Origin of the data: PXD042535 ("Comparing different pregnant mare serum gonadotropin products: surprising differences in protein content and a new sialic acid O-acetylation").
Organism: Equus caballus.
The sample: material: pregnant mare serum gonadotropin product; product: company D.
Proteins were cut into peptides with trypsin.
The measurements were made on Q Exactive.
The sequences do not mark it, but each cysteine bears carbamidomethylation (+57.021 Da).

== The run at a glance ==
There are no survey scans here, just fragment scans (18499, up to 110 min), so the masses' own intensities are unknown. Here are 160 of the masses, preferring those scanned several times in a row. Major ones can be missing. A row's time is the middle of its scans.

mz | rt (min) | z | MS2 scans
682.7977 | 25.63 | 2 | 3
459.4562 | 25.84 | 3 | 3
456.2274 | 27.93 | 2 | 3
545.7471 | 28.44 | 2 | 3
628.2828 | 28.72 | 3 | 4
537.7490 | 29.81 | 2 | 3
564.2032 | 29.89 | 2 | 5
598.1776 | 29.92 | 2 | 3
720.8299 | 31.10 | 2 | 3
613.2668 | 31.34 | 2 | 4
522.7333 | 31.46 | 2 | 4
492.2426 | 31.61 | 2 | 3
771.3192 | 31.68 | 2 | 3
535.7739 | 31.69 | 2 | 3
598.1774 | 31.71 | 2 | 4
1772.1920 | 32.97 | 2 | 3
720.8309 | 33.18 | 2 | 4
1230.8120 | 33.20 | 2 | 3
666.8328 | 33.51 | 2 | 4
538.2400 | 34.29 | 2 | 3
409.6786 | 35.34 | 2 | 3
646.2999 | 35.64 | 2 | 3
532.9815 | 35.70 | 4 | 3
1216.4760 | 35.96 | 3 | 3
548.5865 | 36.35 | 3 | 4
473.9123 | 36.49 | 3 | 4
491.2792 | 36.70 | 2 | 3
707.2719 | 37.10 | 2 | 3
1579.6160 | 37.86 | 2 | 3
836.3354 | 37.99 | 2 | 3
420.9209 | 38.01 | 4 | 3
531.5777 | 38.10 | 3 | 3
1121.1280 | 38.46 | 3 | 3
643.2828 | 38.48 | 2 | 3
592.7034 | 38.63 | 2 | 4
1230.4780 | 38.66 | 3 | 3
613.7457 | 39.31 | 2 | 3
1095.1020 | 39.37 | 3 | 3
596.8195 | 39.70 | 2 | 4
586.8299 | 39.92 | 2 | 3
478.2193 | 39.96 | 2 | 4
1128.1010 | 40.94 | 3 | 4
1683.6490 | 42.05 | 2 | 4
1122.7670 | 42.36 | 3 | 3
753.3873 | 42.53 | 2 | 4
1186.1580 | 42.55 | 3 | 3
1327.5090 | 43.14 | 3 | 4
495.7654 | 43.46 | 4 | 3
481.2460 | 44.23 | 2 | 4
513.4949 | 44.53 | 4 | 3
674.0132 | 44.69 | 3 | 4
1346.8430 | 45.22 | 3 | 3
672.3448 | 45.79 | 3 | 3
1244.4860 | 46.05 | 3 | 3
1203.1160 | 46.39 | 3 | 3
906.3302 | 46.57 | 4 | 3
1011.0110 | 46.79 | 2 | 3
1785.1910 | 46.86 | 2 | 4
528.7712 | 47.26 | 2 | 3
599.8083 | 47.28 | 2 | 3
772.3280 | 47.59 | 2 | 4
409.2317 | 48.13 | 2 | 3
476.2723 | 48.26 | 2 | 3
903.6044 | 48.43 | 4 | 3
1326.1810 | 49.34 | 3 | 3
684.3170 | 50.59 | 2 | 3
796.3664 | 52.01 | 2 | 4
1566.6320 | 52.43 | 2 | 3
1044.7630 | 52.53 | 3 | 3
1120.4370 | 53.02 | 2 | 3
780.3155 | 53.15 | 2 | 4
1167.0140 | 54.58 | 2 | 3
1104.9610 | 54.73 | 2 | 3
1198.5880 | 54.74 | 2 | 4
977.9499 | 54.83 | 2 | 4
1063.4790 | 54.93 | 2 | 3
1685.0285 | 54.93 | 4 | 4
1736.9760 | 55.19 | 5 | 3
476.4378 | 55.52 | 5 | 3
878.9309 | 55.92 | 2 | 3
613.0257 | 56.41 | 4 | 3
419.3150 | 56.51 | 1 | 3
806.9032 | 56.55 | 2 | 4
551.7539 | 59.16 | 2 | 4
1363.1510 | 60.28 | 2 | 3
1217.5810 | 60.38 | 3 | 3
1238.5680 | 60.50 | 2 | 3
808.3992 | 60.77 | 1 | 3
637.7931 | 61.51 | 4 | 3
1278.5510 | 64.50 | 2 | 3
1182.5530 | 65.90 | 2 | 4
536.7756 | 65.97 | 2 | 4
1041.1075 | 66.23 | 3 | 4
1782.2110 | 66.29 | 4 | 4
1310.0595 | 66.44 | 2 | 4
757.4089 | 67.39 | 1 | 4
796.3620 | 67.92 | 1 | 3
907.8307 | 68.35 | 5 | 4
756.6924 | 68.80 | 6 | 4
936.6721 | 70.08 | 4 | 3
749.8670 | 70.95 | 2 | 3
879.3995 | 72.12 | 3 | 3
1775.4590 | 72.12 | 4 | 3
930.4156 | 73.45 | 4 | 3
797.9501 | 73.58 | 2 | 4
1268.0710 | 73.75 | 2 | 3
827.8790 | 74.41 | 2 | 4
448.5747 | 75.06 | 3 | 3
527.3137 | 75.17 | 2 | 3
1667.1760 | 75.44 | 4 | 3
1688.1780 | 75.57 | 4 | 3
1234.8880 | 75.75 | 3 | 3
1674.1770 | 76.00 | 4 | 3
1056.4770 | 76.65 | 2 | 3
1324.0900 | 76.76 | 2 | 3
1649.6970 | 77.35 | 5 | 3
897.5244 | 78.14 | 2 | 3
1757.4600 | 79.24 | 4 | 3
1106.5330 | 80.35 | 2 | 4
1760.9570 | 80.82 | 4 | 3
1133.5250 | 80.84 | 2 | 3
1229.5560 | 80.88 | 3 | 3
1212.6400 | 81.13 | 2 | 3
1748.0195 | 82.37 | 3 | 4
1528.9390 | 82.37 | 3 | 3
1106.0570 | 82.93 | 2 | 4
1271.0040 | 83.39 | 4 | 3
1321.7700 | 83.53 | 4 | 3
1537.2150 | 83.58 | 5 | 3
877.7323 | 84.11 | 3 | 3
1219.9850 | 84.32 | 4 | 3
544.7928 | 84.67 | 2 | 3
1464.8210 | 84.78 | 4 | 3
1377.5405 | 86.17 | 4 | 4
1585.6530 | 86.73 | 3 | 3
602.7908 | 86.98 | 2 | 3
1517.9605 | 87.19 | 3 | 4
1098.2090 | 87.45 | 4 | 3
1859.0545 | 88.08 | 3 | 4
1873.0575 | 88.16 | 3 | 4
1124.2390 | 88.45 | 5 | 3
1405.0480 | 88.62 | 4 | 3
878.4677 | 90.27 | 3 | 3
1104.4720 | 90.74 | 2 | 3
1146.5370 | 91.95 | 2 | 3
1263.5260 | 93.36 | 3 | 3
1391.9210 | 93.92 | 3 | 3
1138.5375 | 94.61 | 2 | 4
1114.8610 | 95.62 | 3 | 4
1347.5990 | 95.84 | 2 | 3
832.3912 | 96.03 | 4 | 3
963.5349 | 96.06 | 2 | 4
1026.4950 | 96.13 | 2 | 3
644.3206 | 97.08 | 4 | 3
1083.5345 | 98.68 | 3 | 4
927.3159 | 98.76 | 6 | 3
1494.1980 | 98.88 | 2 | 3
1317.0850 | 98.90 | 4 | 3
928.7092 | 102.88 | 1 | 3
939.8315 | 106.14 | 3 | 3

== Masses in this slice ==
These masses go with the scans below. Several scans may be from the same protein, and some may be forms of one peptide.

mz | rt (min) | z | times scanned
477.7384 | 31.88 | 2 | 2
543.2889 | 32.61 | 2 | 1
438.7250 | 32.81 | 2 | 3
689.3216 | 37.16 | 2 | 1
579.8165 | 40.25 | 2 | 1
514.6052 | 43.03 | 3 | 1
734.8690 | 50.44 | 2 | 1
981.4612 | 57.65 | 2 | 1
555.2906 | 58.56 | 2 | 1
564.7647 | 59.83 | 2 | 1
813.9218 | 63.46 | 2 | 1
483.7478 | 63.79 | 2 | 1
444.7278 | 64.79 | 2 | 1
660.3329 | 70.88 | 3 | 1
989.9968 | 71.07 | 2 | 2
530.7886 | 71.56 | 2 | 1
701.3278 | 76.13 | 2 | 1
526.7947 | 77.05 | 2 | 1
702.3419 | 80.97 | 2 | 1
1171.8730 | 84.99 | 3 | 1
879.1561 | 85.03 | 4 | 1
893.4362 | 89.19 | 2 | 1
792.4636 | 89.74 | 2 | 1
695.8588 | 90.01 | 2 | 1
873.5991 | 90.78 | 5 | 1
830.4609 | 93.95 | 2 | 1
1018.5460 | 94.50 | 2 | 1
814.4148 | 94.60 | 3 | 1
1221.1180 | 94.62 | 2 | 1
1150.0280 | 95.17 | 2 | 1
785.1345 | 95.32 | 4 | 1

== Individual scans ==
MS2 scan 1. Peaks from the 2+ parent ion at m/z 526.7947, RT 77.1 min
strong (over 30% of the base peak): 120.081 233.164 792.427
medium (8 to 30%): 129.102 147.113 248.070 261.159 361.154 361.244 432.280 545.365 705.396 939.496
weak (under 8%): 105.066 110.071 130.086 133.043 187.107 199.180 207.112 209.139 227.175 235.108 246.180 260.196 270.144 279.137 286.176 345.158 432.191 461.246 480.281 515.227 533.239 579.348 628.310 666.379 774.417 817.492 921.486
First choice: IFSCLATLK [99%]
From: Intercellular adhesion molecule 1 (A0A9L0TK47)
Identified fragments: 120.081 = F immonium | 129.102 = y1-H2O | 130.086 = y1-NH3 | 133.043 = C(cam) immonium | 147.113 = y1 | 207.112 = internal FS-CO | 233.164 = a2 | 235.108 = internal FS | 248.070 = internal SC | 260.196 = y2 | 261.159 = b2 | 286.176 = internal LAT | 345.158 = internal CLA | 361.154 = internal SCL | 361.244 = y3 | 432.191 = internal SCLA | 432.280 = y4 | 461.246 = y8-H2O(2+) | 545.365 = y5 | 705.396 = y6 | 774.417 = y7-H2O | 792.427 = y7 | 921.486 = y8-H2O | 939.496 = y8

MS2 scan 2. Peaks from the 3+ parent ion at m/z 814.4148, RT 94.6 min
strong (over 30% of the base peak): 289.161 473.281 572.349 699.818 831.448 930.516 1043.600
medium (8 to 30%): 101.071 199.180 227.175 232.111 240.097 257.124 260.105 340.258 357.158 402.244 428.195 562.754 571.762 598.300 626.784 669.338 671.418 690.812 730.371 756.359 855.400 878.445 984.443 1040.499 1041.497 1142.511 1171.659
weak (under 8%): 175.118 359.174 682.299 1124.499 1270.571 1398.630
First choice: APMQGLAGEEGTQQLVCVVALGGR [98%]
From: Intercellular adhesion molecule 1 (A0A9L0TK47)
Identified fragments: 101.071 = Q immonium | 175.118 = y1 | 232.111 = internal MQ-CO | 257.124 = internal QQ | 260.105 = internal MQ | 289.161 = y3 | 357.158 = internal PMQ | 359.174 = internal VCV | 402.244 = y4 | 428.195 = b4 | 473.281 = y5 | 572.349 = y6 | 598.300 = b6 | 669.338 = b7 | 671.418 = y7 | 831.448 = y8 | 855.400 = b9 | 930.516 = y9 | 984.443 = b10 | 1043.600 = y10 | 1124.499 = b12-H2O | 1142.511 = b12 | 1171.659 = y11 | 1270.571 = b13 | 1398.630 = b14

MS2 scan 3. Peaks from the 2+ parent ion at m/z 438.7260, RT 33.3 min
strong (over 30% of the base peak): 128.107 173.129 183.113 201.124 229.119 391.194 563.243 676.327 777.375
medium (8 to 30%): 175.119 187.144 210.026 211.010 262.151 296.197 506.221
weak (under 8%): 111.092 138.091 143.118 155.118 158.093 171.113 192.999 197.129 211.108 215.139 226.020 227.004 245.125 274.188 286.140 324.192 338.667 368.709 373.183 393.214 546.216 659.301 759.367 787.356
First choice: VTLGDESR [99%]
From: Tyrosine kinase 2 (ICAM3, F6SIE2)
Identified fragments: 143.118 = internal LG-CO | 158.093 = y1-NH3 | 171.113 = internal LG | 173.129 = a2 | 175.119 = y1 | 183.113 = b2-H2O | 187.144 = internal TL-CO | 197.129 = internal TL-H2O | 201.124 = b2 | 215.139 = internal TL | 245.125 = y2-NH3 | 262.151 = y2 | 286.140 = internal LGD | 296.197 = b3-H2O | 338.667 = y6(2+) | 373.183 = y3-H2O | 391.194 = y3 | 506.221 = y4 | 546.216 = y5-NH3 | 563.243 = y5 | 659.301 = y6-NH3 | 676.327 = y6 | 759.367 = y7-H2O | 777.375 = y7

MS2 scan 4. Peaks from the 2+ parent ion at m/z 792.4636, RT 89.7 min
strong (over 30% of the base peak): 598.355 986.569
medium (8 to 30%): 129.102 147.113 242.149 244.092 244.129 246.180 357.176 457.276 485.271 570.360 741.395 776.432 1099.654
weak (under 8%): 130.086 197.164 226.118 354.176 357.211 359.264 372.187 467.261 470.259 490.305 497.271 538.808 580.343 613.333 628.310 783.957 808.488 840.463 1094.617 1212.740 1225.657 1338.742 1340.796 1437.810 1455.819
First choice: KDGALLPIGTQMLVK [99%]
From: Intercellular adhesion molecule 1 (A0A9L0TK47)
Identified fragments: 129.102 = y1-H2O | 130.086 = y1-NH3 | 147.113 = y1 | 226.118 = b2-H2O | 242.149 = internal GAL | 244.092 = internal DGA | 244.129 = b2 | 246.180 = y2 | 354.176 = b4-H2O | 357.176 = internal DGAL | 359.264 = y3 | 372.187 = b4 | 457.276 = a5 | 467.261 = b5-H2O | 485.271 = b5 | 490.305 = y4 | 497.271 = internal PIGTQ | 538.808 = b11-H2O(2+) | 570.360 = a6 | 580.343 = b6-H2O | 598.355 = b6 | 613.333 = b12(2+) | 628.310 = internal PIGTQM | 776.432 = y7 | 808.488 = b8 | 986.569 = y9 | 1094.617 = b11 | 1099.654 = y10 | 1212.740 = y11 | 1225.657 = b12 | 1338.742 = b13 | 1340.796 = y13 | 1437.810 = b14 | 1455.819 = y14

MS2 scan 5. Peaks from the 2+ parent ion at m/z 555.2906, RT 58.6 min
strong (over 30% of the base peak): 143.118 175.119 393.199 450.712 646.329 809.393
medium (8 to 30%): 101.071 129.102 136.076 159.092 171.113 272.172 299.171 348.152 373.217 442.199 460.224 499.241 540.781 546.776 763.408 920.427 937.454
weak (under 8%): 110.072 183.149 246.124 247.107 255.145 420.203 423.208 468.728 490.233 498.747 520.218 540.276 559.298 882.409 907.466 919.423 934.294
First choice: AVQYSWTPR at M+2 [90%]
From: Lymphocyte antigen 9 (LY9, F7B2J9)
Identified fragments: 101.071 = Q immonium | 136.076 = Y immonium | 143.118 = a2 | 159.092 = W immonium | 171.113 = b2 | 175.119 = y1 | 255.145 = y2-NH3 | 272.172 = y2 | 299.171 = b3 | 373.217 = y3 | 460.224 = y7-H2O(2+) | 559.298 = y4 | 646.329 = y5 | 809.393 = y6 | 920.427 = y7-NH3 | 937.454 = y7

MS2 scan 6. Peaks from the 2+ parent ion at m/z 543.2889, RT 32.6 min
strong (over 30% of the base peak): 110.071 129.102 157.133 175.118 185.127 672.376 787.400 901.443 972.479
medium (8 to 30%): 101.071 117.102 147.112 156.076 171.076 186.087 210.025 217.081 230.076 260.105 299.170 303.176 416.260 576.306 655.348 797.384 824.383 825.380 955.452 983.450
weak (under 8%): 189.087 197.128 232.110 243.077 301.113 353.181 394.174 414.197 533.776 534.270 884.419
First choice: IANDQGALQR [99%]
From: Sphingomyelin phosphodiesterase acid like 3B (SMPDL3B, A0A9L0SJF8)
Identified fragments: 101.071 = Q immonium | 157.133 = a2 | 175.118 = y1 | 185.127 = b2 | 186.087 = internal AN | 230.076 = internal ND | 299.170 = b3 | 301.113 = internal AND | 303.176 = y2 | 414.197 = b4 | 416.260 = y3 | 655.348 = y6-NH3 | 672.376 = y6 | 787.400 = y7 | 884.419 = y8-NH3 | 901.443 = y8 | 955.452 = y9-NH3 | 972.479 = y9

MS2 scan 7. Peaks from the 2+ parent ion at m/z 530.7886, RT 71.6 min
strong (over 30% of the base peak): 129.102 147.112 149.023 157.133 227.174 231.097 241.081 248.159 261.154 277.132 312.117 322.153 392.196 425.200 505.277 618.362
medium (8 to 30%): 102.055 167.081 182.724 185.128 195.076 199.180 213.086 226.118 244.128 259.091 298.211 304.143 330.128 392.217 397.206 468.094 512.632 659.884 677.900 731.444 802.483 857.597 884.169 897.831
First choice: EEALLLMNK [99%]
From: CN hydrolase domain-containing protein (A0A9L0RVT4)
Identified fragments: 102.055 = a1 | 129.102 = y1-H2O | 147.112 = y1 | 157.133 = internal AL-CO | 185.128 = internal AL | 199.180 = internal LL-CO | 227.174 = internal LL | 231.097 = a2 | 241.081 = b2-H2O | 244.128 = y2-NH3 | 259.091 = b2 | 261.154 = y2 | 298.211 = internal ALL | 312.117 = b3-H2O | 330.128 = b3 | 392.196 = y3 | 425.200 = b4-H2O | 505.277 = y4 | 618.362 = y5 | 731.444 = y6 | 802.483 = y7

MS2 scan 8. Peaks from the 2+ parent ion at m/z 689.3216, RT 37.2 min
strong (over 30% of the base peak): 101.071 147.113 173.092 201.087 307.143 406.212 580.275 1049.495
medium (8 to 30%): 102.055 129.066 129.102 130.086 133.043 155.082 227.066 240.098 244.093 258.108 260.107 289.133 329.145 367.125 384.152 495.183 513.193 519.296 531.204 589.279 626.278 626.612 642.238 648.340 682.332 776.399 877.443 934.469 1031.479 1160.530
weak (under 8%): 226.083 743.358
First choice: AEQN(deam)GTQEIVCK [99%]
From: Tyrosine kinase 2 (ICAM3, F6SIE2)
Identified fragments: 101.071 = Q immonium | 102.055 = E immonium | 129.102 = y1-H2O | 130.086 = y1-NH3 | 133.043 = C(cam) immonium | 147.113 = y1 | 173.092 = a2 | 201.087 = b2 | 240.098 = internal EQ-H2O | 244.093 = internal QN(deam) | 258.108 = internal EQ | 260.107 = internal VC | 289.133 = y2-H2O | 307.143 = y2 | 329.145 = b3 | 406.212 = y3 | 519.296 = y4 | 580.275 = y10-H2O(2+) | 589.279 = y10(2+) | 648.340 = y5 | 776.399 = y6 | 877.443 = y7 | 934.469 = y8 | 1031.479 = y9-H2O | 1049.495 = y9 | 1160.530 = y10-NH3

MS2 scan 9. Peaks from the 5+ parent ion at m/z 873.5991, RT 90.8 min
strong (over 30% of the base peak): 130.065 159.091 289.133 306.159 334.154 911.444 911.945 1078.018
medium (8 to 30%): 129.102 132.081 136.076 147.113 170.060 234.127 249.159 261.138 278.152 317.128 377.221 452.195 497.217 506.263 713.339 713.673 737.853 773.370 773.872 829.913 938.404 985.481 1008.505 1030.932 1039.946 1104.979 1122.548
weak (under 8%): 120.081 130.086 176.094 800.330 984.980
First choice: unidentified

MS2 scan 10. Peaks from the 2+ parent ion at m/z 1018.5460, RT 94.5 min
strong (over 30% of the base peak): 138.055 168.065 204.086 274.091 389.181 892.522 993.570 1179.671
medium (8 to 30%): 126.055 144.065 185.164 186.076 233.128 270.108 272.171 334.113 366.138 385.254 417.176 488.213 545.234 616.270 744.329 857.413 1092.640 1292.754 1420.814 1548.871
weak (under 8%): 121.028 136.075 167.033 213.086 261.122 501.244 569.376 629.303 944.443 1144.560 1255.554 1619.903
First choice: DPGFAGAQISVTPPEAIIPR [99%]
From: Intercellular adhesion molecule 1 (A0A9L0TK47)
Identified fragments: 213.086 = b2 | 270.108 = b3 | 272.171 = y2 | 385.254 = y3 | 389.181 = a4 | 417.176 = b4 | 488.213 = b5 | 501.244 = internal PGFAGA | 545.234 = b6 | 569.376 = y5 | 616.270 = b7 | 744.329 = b8 | 857.413 = b9 | 892.522 = y8 | 944.443 = b10 | 993.570 = y9 | 1092.640 = y10 | 1144.560 = b12 | 1179.671 = y11 | 1292.754 = y12 | 1420.814 = y13 | 1548.871 = y15 | 1619.903 = y16

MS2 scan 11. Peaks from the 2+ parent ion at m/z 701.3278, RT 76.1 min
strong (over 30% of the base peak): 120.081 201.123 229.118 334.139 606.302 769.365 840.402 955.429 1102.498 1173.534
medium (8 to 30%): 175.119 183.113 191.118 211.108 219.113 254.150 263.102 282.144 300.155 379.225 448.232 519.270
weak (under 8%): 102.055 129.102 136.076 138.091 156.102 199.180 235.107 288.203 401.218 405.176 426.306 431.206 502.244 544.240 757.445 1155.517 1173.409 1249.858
First choice: EVAFDAYSACLR [99%]
From: Sphingomyelin phosphodiesterase acid like 3B (SMPDL3B, A0A9L0SJF8)
Identified fragments: 102.055 = a1 | 120.081 = F immonium | 136.076 = Y immonium | 175.119 = y1 | 191.118 = internal AF-CO | 201.123 = a2 | 211.108 = b2-H2O | 219.113 = internal AF | 229.118 = b2 | 235.107 = internal AY | 263.102 = internal FD | 282.144 = b3-H2O | 288.203 = y2 | 300.155 = b3 | 334.139 = internal AFD | 405.176 = internal AFDA | 431.206 = y3-NH3 | 448.232 = y3 | 502.244 = y4-NH3 | 519.270 = y4 | 544.240 = b5-H2O | 606.302 = y5 | 769.365 = y6 | 840.402 = y7 | 955.429 = y8 | 1102.498 = y9 | 1155.517 = y10-H2O | 1173.534 = y10

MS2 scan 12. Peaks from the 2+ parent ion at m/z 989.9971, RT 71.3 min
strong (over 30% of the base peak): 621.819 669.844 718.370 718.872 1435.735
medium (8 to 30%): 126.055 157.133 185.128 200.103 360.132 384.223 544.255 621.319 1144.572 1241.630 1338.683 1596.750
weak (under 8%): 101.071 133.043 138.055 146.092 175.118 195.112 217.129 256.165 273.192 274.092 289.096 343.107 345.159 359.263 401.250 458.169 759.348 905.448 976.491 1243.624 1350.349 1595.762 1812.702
First choice: ALAQCPPPPAASACAELVR [99%]
From: Insulin-like growth factor-binding protein 3 (IGFBP3, A0A9L0RH73)
Identified fragments: 101.071 = Q immonium | 133.043 = C(cam) immonium | 157.133 = a2 | 175.118 = y1 | 185.128 = b2 | 195.112 = internal PP | 200.103 = internal AQ | 256.165 = b3 | 289.096 = internal QC | 360.132 = internal AQC | 384.223 = b4 | 544.255 = b5 | 621.319 = y12(2+) | 621.819 = y12(2+) 13C | 669.844 = y13(2+) | 718.370 = y14(2+) | 718.872 = y14(2+) 13C | 905.448 = y8 | 976.491 = y9 | 1144.572 = y11 | 1241.630 = y12 | 1338.683 = y13 | 1435.735 = y14 | 1595.762 = y15

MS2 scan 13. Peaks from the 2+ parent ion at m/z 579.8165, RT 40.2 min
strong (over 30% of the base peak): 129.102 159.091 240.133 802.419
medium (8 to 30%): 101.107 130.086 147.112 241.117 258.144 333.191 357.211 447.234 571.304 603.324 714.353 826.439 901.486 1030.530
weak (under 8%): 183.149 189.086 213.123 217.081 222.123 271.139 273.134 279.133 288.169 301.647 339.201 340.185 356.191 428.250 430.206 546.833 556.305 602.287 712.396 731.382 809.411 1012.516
First choice: KEVAQGVNWK [99%]
From: Intercellular adhesion molecule 1 (A0A9L0TK47)
Identified fragments: 101.107 = a1 | 129.102 = y1-H2O | 130.086 = y1-NH3 | 147.112 = y1 | 159.091 = W immonium | 240.133 = b2-H2O | 241.117 = b2-NH3 | 258.144 = b2 | 271.139 = internal GVN | 333.191 = y2 | 339.201 = b3-H2O | 340.185 = b3-NH3 | 356.191 = internal VAQG | 357.211 = b3 | 428.250 = b4 | 430.206 = y3-NH3 | 447.234 = y3 | 556.305 = b5 | 571.304 = parent-NH3(2+) | 603.324 = y5 | 712.396 = b7 | 714.353 = y6-NH3 | 731.382 = y6 | 802.419 = y7 | 809.411 = b8-NH3 | 826.439 = b8 | 901.486 = y8 | 1012.516 = b9 | 1030.530 = y9

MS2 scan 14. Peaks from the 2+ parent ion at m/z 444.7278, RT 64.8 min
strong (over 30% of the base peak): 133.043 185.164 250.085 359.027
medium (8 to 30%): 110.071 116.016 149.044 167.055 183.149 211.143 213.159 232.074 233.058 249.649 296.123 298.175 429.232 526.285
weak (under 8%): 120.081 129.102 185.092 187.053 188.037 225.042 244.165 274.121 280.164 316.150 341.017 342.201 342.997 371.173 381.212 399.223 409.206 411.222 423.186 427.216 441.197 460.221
First choice: IVESPLCA [99%]
From: Uteroglobin (SCGB1A1A, I1VZ96)
Identified fragments: 133.043 = C(cam) immonium | 185.164 = a2 | 213.159 = b2 | 232.074 = y2-H2O | 250.085 = y2 | 280.164 = internal SPL-H2O | 298.175 = internal SPL | 316.150 = internal VES | 342.201 = b3 | 371.173 = internal PLC | 411.222 = b4-H2O | 427.216 = internal ESPL | 429.232 = b4 | 460.221 = y4 | 526.285 = b5

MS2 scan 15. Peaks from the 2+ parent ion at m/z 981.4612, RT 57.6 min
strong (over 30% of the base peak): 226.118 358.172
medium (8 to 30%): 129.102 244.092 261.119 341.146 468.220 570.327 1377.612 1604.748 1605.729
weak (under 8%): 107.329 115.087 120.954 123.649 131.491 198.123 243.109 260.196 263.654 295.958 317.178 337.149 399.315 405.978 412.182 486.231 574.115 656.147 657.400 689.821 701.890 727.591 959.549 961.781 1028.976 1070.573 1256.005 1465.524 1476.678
First choice: DGKPVESGFTTEEVQPQN [60%]
From: Ig mu chain C region (IGHM, A0A3Q2H908), if the peptide is right
Identified fragments: 198.123 = internal QP-CO | 226.118 = internal QP | 243.109 = y2-H2O | 244.092 = y2-NH3 | 261.119 = y2 | 341.146 = y3-NH3 | 358.172 = y3 | 468.220 = y4-H2O | 486.231 = y4 | 1377.612 = b13 | 1476.678 = b14 | 1604.748 = b15

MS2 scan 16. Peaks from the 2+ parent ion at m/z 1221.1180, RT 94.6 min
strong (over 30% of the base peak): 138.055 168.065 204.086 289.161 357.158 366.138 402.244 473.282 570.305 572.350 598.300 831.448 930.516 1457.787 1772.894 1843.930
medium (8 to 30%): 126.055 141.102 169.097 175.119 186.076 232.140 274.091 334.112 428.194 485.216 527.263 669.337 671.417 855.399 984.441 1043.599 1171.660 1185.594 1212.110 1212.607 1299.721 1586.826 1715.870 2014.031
Same neutral mass as scan 2, in a different charge state and at about the same time. Recurring here: that scan's y4, y5, y6, y7, y8, y9, y10 and y11.
First choice: APMQGLAGEEGTQQLVCVVALGGR [99%]
From: Intercellular adhesion molecule 1 (A0A9L0TK47)
Identified fragments: 141.102 = a2 | 169.097 = b2 | 175.119 = y1 | 232.140 = y2 | 289.161 = y3 | 357.158 = internal PMQ | 402.244 = y4 | 428.194 = b4 | 473.282 = y5 | 485.216 = b5 | 527.263 = internal PMQGL | 570.305 = a6 | 572.350 = y6 | 598.300 = b6 | 669.337 = b7 | 671.417 = y7 | 831.448 = y8 | 855.399 = b9 | 930.516 = y9 | 984.441 = b10 | 1043.599 = y10 | 1171.660 = y11 | 1185.594 = y23(2+) | 1212.110 = parent-H2O(2+) | 1212.607 = parent-NH3(2+) | 1299.721 = y12 | 1457.787 = y14 | 1586.826 = y15 | 1715.870 = y16 | 1772.894 = y17 | 1843.930 = y18 | 2014.031 = y20

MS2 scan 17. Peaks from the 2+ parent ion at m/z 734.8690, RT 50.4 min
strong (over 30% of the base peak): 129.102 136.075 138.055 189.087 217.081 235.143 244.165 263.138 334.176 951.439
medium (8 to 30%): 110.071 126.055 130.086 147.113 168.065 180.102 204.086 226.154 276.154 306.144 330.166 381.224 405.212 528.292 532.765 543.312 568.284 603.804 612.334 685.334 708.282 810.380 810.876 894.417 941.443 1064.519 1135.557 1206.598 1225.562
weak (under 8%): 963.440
First choice: VYAALGNHDFHPK [99%]
From: Sphingomyelin phosphodiesterase acid like 3B (SMPDL3B, A0A9L0SJF8)
Identified fragments: 110.071 = H immonium | 129.102 = y1-H2O | 130.086 = y1-NH3 | 136.075 = Y immonium | 147.113 = y1 | 226.154 = y2-H2O | 235.143 = a2 | 244.165 = y2 | 263.138 = b2 | 306.144 = internal YAA | 334.176 = b3 | 381.224 = y3 | 405.212 = b4 | 528.292 = y4 | 532.765 = y9(2+) | 568.284 = y10(2+) | 603.804 = y11(2+) | 685.334 = y12(2+) | 894.417 = y7 | 941.443 = b9 | 951.439 = y8 | 1064.519 = y9 | 1135.557 = y10 | 1206.598 = y11 | 1225.562 = b11

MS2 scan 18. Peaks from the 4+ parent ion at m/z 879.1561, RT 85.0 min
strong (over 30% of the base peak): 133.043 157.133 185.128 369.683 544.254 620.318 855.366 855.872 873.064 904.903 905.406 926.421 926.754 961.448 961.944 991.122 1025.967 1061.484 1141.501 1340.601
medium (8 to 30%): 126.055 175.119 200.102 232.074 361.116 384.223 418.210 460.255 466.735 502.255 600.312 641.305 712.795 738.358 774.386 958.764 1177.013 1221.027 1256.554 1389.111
Against scan 12, this peptide measures about 1534.62 Da heavier. Recurring here: scan 12's b2, b4, b5 and y1.
First choice: ALAQCPPPPAASACAELVREPGCGCCLTCALR [90%]
From: Insulin-like growth factor-binding protein 3 (IGFBP3, A0A9L0RH73)
Identified fragments: 133.043 = C(cam) immonium | 157.133 = a2 | 175.119 = y1 | 185.128 = b2 | 200.102 = internal AQ | 232.074 = internal AC | 361.116 = internal CAE | 384.223 = b4 | 460.255 = internal PPPPA | 544.254 = b5 | 620.318 = y5 | 641.305 = b6 | 712.795 = y12(2+) | 738.358 = b7 | 855.366 = y14(2+) | 855.872 = y14(2+) 13C | 904.903 = y15(2+) | 905.406 = y15(2+) 13C | 961.448 = y16(2+) | 961.944 = y16(2+) 13C | 1025.967 = y17(2+) | 1061.484 = y18(2+) | 1141.501 = y19(2+) | 1177.013 = y20(2+)

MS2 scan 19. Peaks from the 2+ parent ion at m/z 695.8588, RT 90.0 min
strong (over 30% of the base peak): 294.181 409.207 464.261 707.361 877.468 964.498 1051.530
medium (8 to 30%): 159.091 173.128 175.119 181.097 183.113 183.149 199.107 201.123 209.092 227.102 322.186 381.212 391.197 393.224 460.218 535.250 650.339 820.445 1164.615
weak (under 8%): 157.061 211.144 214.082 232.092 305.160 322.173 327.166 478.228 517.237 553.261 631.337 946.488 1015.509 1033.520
First choice: EPLSSGLGWAAFR [99%]
From: Tyrosine kinase 2 (ICAM3, F6SIE2)
Identified fragments: 159.091 = W immonium | 173.128 = internal LS-CO | 175.119 = y1 | 183.113 = internal LS-H2O | 183.149 = internal PL-CO | 199.107 = a2 | 201.123 = internal LS | 209.092 = b2-H2O | 211.144 = internal PL | 214.082 = internal SSG-H2O | 227.102 = b2 | 232.092 = internal SSG | 305.160 = y2-NH3 | 322.173 = b3-H2O | 322.186 = y2 | 393.224 = y3 | 409.207 = b4-H2O | 464.261 = y4 | 553.261 = b6-H2O | 631.337 = y12(2+) | 650.339 = y5 | 707.361 = y6 | 820.445 = y7 | 877.468 = y8 | 946.488 = y9-H2O | 964.498 = y9 | 1033.520 = y10-H2O | 1051.530 = y10 | 1164.615 = y11

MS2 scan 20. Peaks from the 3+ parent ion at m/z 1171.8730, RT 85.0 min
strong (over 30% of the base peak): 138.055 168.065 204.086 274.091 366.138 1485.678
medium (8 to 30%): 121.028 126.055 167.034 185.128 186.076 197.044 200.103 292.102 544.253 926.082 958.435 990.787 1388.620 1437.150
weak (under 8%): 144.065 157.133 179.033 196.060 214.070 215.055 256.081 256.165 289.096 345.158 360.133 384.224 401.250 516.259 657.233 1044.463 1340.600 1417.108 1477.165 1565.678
The same neutral mass as scan 18, at another charge and at about the same time. Recurring here: that scan's b2, b4 and b5.
First choice: ALAQCPPPPAASACAELVREPGCGCCLTCALR [60%]
From: Insulin-like growth factor-binding protein 3 (IGFBP3, A0A9L0RH73), if the peptide is right
Identified fragments: 157.133 = a2 | 185.128 = b2 | 256.165 = b3 | 384.224 = b4 | 516.259 = a5 | 544.253 = b5 | 1388.620 = y25(2+) | 1437.150 = y26(2+) | 1477.165 = y27-NH3(2+) | 1485.678 = y27(2+) | 1565.678 = y28(2+)

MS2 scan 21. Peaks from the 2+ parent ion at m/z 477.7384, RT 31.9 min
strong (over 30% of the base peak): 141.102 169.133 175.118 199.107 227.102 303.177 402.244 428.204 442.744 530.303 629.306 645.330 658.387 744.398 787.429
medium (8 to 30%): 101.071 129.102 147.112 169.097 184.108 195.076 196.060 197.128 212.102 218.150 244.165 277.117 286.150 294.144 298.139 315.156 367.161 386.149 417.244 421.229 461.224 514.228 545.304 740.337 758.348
First choice: not identified

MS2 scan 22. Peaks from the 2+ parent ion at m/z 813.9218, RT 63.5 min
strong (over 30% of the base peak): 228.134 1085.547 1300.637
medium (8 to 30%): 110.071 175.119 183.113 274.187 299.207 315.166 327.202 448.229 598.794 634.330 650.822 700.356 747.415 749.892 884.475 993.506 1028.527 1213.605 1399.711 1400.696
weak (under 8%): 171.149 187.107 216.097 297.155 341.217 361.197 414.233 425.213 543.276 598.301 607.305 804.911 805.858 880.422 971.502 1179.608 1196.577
First choice: GAVVSQGGSHLSVSWR [99%]
From: Lymphocyte antigen 9 (LY9, F7B2J9)
Identified fragments: 110.071 = H immonium | 175.119 = y1 | 187.107 = internal VS | 216.097 = internal SQ | 228.134 = b3 | 297.155 = internal VSQ-H2O | 299.207 = a4 | 315.166 = internal VSQ | 327.202 = b4 | 361.197 = y2 | 414.233 = b5 | 425.213 = internal SHLS | 448.229 = y3 | 543.276 = y10(2+) | 598.301 = y11-H2O(2+) | 598.794 = y11-NH3(2+) | 607.305 = y11(2+) | 634.330 = y5 | 650.822 = y12(2+) | 700.356 = y13(2+) | 747.415 = y6 | 749.892 = y14(2+) | 804.911 = parent-H2O(2+) | 880.422 = b10 | 884.475 = y7 | 971.502 = y8 | 993.506 = b11 | 1028.527 = y9 | 1085.547 = y10 | 1179.608 = b13 | 1196.577 = y11-NH3 | 1213.605 = y11 | 1300.637 = y12 | 1399.711 = y13

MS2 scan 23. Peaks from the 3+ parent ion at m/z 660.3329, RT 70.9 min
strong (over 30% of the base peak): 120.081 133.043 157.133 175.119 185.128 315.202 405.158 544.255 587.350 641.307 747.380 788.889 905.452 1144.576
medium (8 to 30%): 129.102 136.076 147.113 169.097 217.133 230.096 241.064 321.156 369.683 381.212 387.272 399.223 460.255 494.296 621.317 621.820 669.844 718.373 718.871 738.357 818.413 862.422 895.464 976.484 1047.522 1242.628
Same neutral mass as scan 12, in a different charge state and at about the same time. Recurring here: scan 12's b5, y1, y8, y9, y11, y12(2+), y13(2+) and y14(2+).
First choice: ALAQCPPPPAASACAELVR [99%]
From: Insulin-like growth factor-binding protein 3 (IGFBP3, A0A9L0RH73)
Identified fragments: 133.043 = C(cam) immonium | 157.133 = a2 | 169.097 = internal PA | 175.119 = y1 | 185.128 = b2 | 387.272 = y3 | 460.255 = internal PPPPA | 544.255 = b5 | 587.350 = y5 | 621.317 = y12(2+) | 621.820 = y12(2+) 13C | 641.307 = b6 | 669.844 = y13(2+) | 718.373 = y14(2+) | 718.871 = y14(2+) 13C | 738.357 = b7 | 747.380 = y6 | 818.413 = y7 | 862.422 = y16(2+) | 905.452 = y8 | 976.484 = y9 | 1047.522 = y10 | 1144.576 = y11

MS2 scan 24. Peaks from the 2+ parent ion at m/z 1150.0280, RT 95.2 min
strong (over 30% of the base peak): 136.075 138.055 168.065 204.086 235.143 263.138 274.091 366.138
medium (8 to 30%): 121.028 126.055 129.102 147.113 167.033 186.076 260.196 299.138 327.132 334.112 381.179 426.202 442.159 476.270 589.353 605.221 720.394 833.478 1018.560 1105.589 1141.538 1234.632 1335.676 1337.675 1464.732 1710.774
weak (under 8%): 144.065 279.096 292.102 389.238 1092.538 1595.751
First choice: VYYYDMETESGQLMLSELK [99%]
From: CN hydrolase domain-containing protein (A0A9L0RVT4)
Identified fragments: 129.102 = y1-H2O | 136.075 = Y immonium | 147.113 = y1 | 235.143 = a2 | 260.196 = y2 | 263.138 = b2 | 279.096 = internal YD | 299.138 = internal YY-CO | 327.132 = internal YY | 389.238 = y3 | 426.202 = b3 | 442.159 = internal YYD | 476.270 = y4 | 589.353 = y5 | 605.221 = internal YYYD | 720.394 = y6 | 833.478 = y7 | 1018.560 = y9 | 1105.589 = y10 | 1234.632 = y11 | 1335.676 = y12 | 1464.732 = y13 | 1595.751 = y14 | 1710.774 = y15

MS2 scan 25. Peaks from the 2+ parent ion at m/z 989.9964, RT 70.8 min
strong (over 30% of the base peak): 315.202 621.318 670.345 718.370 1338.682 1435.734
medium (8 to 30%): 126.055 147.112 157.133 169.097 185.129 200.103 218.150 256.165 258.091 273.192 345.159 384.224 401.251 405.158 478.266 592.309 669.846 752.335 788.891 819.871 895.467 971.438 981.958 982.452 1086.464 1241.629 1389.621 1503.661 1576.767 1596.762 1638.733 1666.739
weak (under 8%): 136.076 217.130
Same neutral mass as scan 23, at another charge and at about the same time. Recurring here: scan 23's b2, y12(2+), y13(2+) and y14(2+).
First choice: ALAQCPPPPAASACAELVR [90%]
From: Insulin-like growth factor-binding protein 3 (IGFBP3, A0A9L0RH73)
Identified fragments: 157.133 = a2 | 169.097 = internal PA | 185.129 = b2 | 200.103 = internal AQ | 256.165 = b3 | 258.091 = internal CP | 384.224 = b4 | 621.318 = y12(2+) | 669.846 = y13(2+) | 670.345 = y13(2+) 13C | 718.370 = y14(2+) | 1241.629 = y12 | 1338.682 = y13 | 1435.734 = y14

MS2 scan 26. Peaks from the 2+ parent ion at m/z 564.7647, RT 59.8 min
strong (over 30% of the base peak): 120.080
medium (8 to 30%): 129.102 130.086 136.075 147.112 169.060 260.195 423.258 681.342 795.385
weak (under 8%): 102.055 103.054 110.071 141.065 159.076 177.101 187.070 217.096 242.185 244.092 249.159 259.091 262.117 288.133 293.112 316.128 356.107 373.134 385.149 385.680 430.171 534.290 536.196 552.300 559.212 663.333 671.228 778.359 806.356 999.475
First choice: EGFNEEYLK [99%]
From: Sphingomyelin phosphodiesterase acid like 3B (SMPDL3B, A0A9L0SJF8)
Identified fragments: 102.055 = a1 | 120.080 = F immonium | 129.102 = y1-H2O | 130.086 = y1-NH3 | 136.075 = Y immonium | 147.112 = y1 | 159.076 = a2 | 169.060 = b2-H2O | 187.070 = b2 | 242.185 = y2-H2O | 244.092 = internal NE | 259.091 = internal EE | 260.195 = y2 | 262.117 = internal FN | 293.112 = internal EY | 316.128 = b3-H2O | 373.134 = internal NEE | 423.258 = y3 | 430.171 = b4-H2O | 534.290 = y4-H2O | 536.196 = internal NEEY | 552.300 = y4 | 559.212 = b5-H2O | 663.333 = y5-H2O | 681.342 = y5 | 778.359 = y6-NH3 | 795.385 = y6 | 999.475 = y8

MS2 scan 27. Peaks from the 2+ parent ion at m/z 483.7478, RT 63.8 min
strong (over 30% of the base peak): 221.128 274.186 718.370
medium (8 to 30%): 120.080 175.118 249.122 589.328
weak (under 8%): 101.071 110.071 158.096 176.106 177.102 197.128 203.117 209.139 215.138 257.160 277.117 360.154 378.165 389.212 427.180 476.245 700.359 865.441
First choice: TFELSDVR [99%]
From: Intercellular adhesion molecule 1 (A0A9L0TK47)
Identified fragments: 120.080 = F immonium | 175.118 = y1 | 221.128 = a2 | 249.122 = b2 | 257.160 = y2-NH3 | 274.186 = y2 | 277.117 = internal FE | 360.154 = b3-H2O | 378.165 = b3 | 389.212 = y3 | 476.245 = y4 | 589.328 = y5 | 700.359 = y6-H2O | 718.370 = y6 | 865.441 = y7

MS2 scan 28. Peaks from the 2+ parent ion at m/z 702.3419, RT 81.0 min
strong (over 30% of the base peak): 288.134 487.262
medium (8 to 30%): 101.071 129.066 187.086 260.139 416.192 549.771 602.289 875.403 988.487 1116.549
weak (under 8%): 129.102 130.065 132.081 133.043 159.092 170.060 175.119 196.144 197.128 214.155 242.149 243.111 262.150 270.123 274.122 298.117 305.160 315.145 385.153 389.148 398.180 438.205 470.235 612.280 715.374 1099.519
First choice: TWQICIDPGASR [99%]
From: Lymphocyte antigen 9 (LY9, F7B2J9)
Identified fragments: 101.071 = Q immonium | 129.066 = internal GA | 133.043 = C(cam) immonium | 159.092 = W immonium | 175.119 = y1 | 214.155 = internal QI-CO | 242.149 = internal QI | 260.139 = a2 | 262.150 = y2 | 270.123 = b2-H2O | 274.122 = internal IC | 288.134 = b2 | 315.145 = internal WQ | 389.148 = internal CID | 398.180 = b3-H2O | 416.192 = b3 | 438.205 = y8(2+) | 470.235 = y5-NH3 | 487.262 = y5 | 549.771 = y10-H2O(2+) | 602.289 = y6 | 715.374 = y7 | 875.403 = y8 | 988.487 = y9 | 1099.519 = y10-NH3 | 1116.549 = y10

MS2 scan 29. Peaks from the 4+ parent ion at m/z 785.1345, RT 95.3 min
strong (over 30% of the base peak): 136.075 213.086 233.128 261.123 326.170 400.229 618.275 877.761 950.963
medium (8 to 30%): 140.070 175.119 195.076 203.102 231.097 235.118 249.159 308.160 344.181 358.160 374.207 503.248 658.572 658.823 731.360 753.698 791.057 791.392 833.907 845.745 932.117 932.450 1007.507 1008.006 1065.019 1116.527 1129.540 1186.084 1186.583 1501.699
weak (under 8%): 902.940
First choice: ETIYPYLEDIPHPEVNWIPCRDPQR [90%]
From: CN hydrolase domain-containing protein (A0A9L0RVT4)
Identified fragments: 136.075 = Y immonium | 175.119 = y1 | 203.102 = a2 | 213.086 = b2-H2O | 231.097 = b2 | 233.128 = internal YP-CO | 235.118 = internal PH | 261.123 = internal YP | 326.170 = b3-H2O | 344.181 = b3 | 358.160 = internal LED | 374.207 = internal IYP | 400.229 = y3 | 503.248 = internal PYLE | 618.275 = internal PYLED | 731.360 = internal PYLEDI | 791.057 = y19(3+) | 791.392 = y19(3+) 13C | 833.907 = y13(2+) | 877.761 = y21(3+) | 932.117 = y22(3+) | 932.450 = y22(3+) 13C | 950.963 = y15(2+) | 1007.507 = y16(2+) | 1008.006 = y16(2+) 13C | 1065.019 = y17(2+) | 1129.540 = y18(2+) | 1186.084 = y19(2+) | 1186.583 = y19(2+) 13C

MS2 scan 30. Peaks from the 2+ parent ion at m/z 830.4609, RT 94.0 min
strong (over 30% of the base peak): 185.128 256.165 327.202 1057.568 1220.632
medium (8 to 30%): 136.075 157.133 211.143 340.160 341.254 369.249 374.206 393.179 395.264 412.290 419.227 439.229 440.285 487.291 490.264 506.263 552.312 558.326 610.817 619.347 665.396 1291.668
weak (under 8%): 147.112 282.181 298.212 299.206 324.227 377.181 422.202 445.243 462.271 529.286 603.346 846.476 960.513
First choice: ALALAYPNGAVIIMDK [99%]
From: Lymphocyte antigen 9 (LY9, F7B2J9)
Identified fragments: 136.075 = Y immonium | 147.112 = y1 | 157.133 = a2 | 185.128 = b2 | 256.165 = b3 | 298.212 = internal LAL | 340.160 = internal PNGA | 341.254 = a4 | 369.249 = b4 | 393.179 = y3 | 412.290 = a5 | 419.227 = internal ALAY | 439.229 = internal PNGAV | 440.285 = b5 | 445.243 = internal LAYP | 506.263 = y4 | 529.286 = y10(2+) | 552.312 = internal PNGAVI | 603.346 = b6 | 610.817 = y11(2+) | 619.347 = y5 | 846.476 = y8 | 960.513 = y9 | 1057.568 = y10 | 1220.632 = y11 | 1291.668 = y12

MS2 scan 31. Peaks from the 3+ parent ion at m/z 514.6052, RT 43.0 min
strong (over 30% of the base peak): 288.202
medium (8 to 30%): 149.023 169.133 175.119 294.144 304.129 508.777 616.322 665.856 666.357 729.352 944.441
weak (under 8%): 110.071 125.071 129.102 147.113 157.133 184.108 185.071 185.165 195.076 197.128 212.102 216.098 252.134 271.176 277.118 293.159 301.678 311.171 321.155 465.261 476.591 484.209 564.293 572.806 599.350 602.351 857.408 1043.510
First choice: NPVSQSSSRPVDLR [99%]
From: Lymphocyte antigen 9 (LY9, F7B2J9)
Identified fragments: 169.133 = internal PV-CO | 175.119 = y1 | 184.108 = a2 | 195.076 = b2-NH3 | 197.128 = internal PV | 212.102 = b2 | 216.098 = internal SQ | 271.176 = y2-NH3 | 288.202 = y2 | 293.159 = b3-H2O | 294.144 = b3-NH3 | 311.171 = b3 | 465.261 = y8(2+) | 476.591 = y13(3+) | 508.777 = y9(2+) | 564.293 = y10-NH3(2+) | 572.806 = y10(2+) | 599.350 = y5 | 616.322 = y11(2+) | 665.856 = y12(2+) | 666.357 = y12(2+) 13C

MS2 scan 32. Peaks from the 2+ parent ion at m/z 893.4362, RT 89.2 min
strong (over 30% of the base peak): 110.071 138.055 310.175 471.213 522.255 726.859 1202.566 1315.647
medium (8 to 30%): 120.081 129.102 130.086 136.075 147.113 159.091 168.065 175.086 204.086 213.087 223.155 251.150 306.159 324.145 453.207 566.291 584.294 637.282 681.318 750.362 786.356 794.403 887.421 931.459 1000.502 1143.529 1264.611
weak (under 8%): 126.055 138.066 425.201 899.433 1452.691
First choice: FWHISDLHLDPDYK [99%]
From: Sphingomyelin phosphodiesterase acid like 3B (SMPDL3B, A0A9L0SJF8)
Identified fragments: 110.071 = H immonium | 120.081 = F immonium | 129.102 = y1-H2O | 130.086 = y1-NH3 | 136.075 = Y immonium | 147.113 = y1 | 159.091 = W immonium | 213.087 = internal DP | 223.155 = internal HI-CO | 251.150 = internal HI | 306.159 = a2 | 310.175 = y2 | 324.145 = internal WH | 425.201 = y3 | 453.207 = b3-H2O | 471.213 = b3 | 522.255 = y4 | 566.291 = b4-H2O | 584.294 = b4 | 637.282 = y5 | 726.859 = y12(2+) | 750.362 = y6 | 786.356 = b6 | 887.421 = y7 | 899.433 = b7 | 1000.502 = y8 | 1202.566 = y10 | 1264.611 = b10 | 1315.647 = y11 | 1452.691 = y12

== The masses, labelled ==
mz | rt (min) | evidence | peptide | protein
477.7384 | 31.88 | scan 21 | unknown | -
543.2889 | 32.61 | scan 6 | IANDQGALQR | SMPDL3B
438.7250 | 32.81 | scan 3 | VTLGDESR | ICAM3
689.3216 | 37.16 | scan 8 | AEQN(deam)GTQEIVCK | ICAM3
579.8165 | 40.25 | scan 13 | KEVAQGVNWK | Intercellular adhesion molecule 1 (A0A9L0TK47)
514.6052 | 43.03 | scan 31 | NPVSQSSSRPVDLR | LY9
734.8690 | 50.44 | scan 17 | VYAALGNHDFHPK | SMPDL3B
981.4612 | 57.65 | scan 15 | DGKPVESGFTTEEVQPQN (uncertain) | IGHM, if the peptide is right
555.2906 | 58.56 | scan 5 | AVQYSWTPR at M+2 | LY9
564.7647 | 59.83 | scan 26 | EGFNEEYLK | SMPDL3B
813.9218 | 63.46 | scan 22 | GAVVSQGGSHLSVSWR | LY9
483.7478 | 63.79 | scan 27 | TFELSDVR | Intercellular adhesion molecule 1 (A0A9L0TK47)
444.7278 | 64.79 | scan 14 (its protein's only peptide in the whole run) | IVESPLCA | SCGB1A1A (rests on one peptide)
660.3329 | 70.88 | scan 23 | ALAQCPPPPAASACAELVR | IGFBP3
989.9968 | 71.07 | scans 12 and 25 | ALAQCPPPPAASACAELVR | IGFBP3
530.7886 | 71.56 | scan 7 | EEALLLMNK | CN hydrolase domain-containing protein (A0A9L0RVT4)
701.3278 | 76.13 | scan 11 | EVAFDAYSACLR | SMPDL3B
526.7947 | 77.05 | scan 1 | IFSCLATLK | Intercellular adhesion molecule 1 (A0A9L0TK47)
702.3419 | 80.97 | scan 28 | TWQICIDPGASR | LY9
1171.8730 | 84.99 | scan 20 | ALAQCPPPPAASACAELVREPGCGCCLTCALR (uncertain) | IGFBP3, if the peptide is right
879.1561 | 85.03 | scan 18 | ALAQCPPPPAASACAELVREPGCGCCLTCALR | IGFBP3
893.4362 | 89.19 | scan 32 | FWHISDLHLDPDYK | SMPDL3B
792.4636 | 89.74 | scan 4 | KDGALLPIGTQMLVK | Intercellular adhesion molecule 1 (A0A9L0TK47)
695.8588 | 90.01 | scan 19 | EPLSSGLGWAAFR | ICAM3
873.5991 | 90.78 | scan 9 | unknown | -
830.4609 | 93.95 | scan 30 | ALALAYPNGAVIIMDK | LY9
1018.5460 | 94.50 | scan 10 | DPGFAGAQISVTPPEAIIPR | Intercellular adhesion molecule 1 (A0A9L0TK47)
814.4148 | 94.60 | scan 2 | APMQGLAGEEGTQQLVCVVALGGR | Intercellular adhesion molecule 1 (A0A9L0TK47)
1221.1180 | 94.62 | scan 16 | APMQGLAGEEGTQQLVCVVALGGR | Intercellular adhesion molecule 1 (A0A9L0TK47)
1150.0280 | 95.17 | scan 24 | VYYYDMETESGQLMLSELK | CN hydrolase domain-containing protein (A0A9L0RVT4)
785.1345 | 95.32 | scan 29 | ETIYPYLEDIPHPEVNWIPCRDPQR | CN hydrolase domain-containing protein (A0A9L0RVT4)

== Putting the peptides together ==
- Scans 1, 2, 4, 10, 13, 16 and 27: 6 peptides of Intercellular adhesion molecule 1 (A0A9L0TK47). These scans cover residues 223-242, 266-283, 471-494, 565-573 and 631-645 of its 730 residues.
- Scans 3, 8 and 19: 3 peptides of Tyrosine kinase 2 (ICAM3, F6SIE2). These scans cover residues 73-85 and 292-311 of its 554 residues.
- Scans 5, 22, 28, 30 and 31: 5 peptides of Lymphocyte antigen 9 (LY9, F7B2J9). These scans cover residues 114-129, 212-220, 252-277 and 422-437 of its 678 residues.
- Scans 6, 11, 17, 26 and 32: 5 peptides of Sphingomyelin phosphodiesterase acid like 3B (SMPDL3B, A0A9L0SJF8). These scans cover residues 23-36, 128-140, 176-184, 305-314 and 342-353 of its 379 residues.
- Scans 7, 24 and 29: 3 peptides of CN hydrolase domain-containing protein (A0A9L0RVT4). These scans cover residues 48-56, 91-115 and 288-306 of its 499 residues.
- Scans 12, 18, 23 and 25: 2 peptides of Insulin-like growth factor-binding protein 3 (IGFBP3, A0A9L0RH73). These scans cover residues 47-78 of its 299 residues. Scan 20 may belong here too.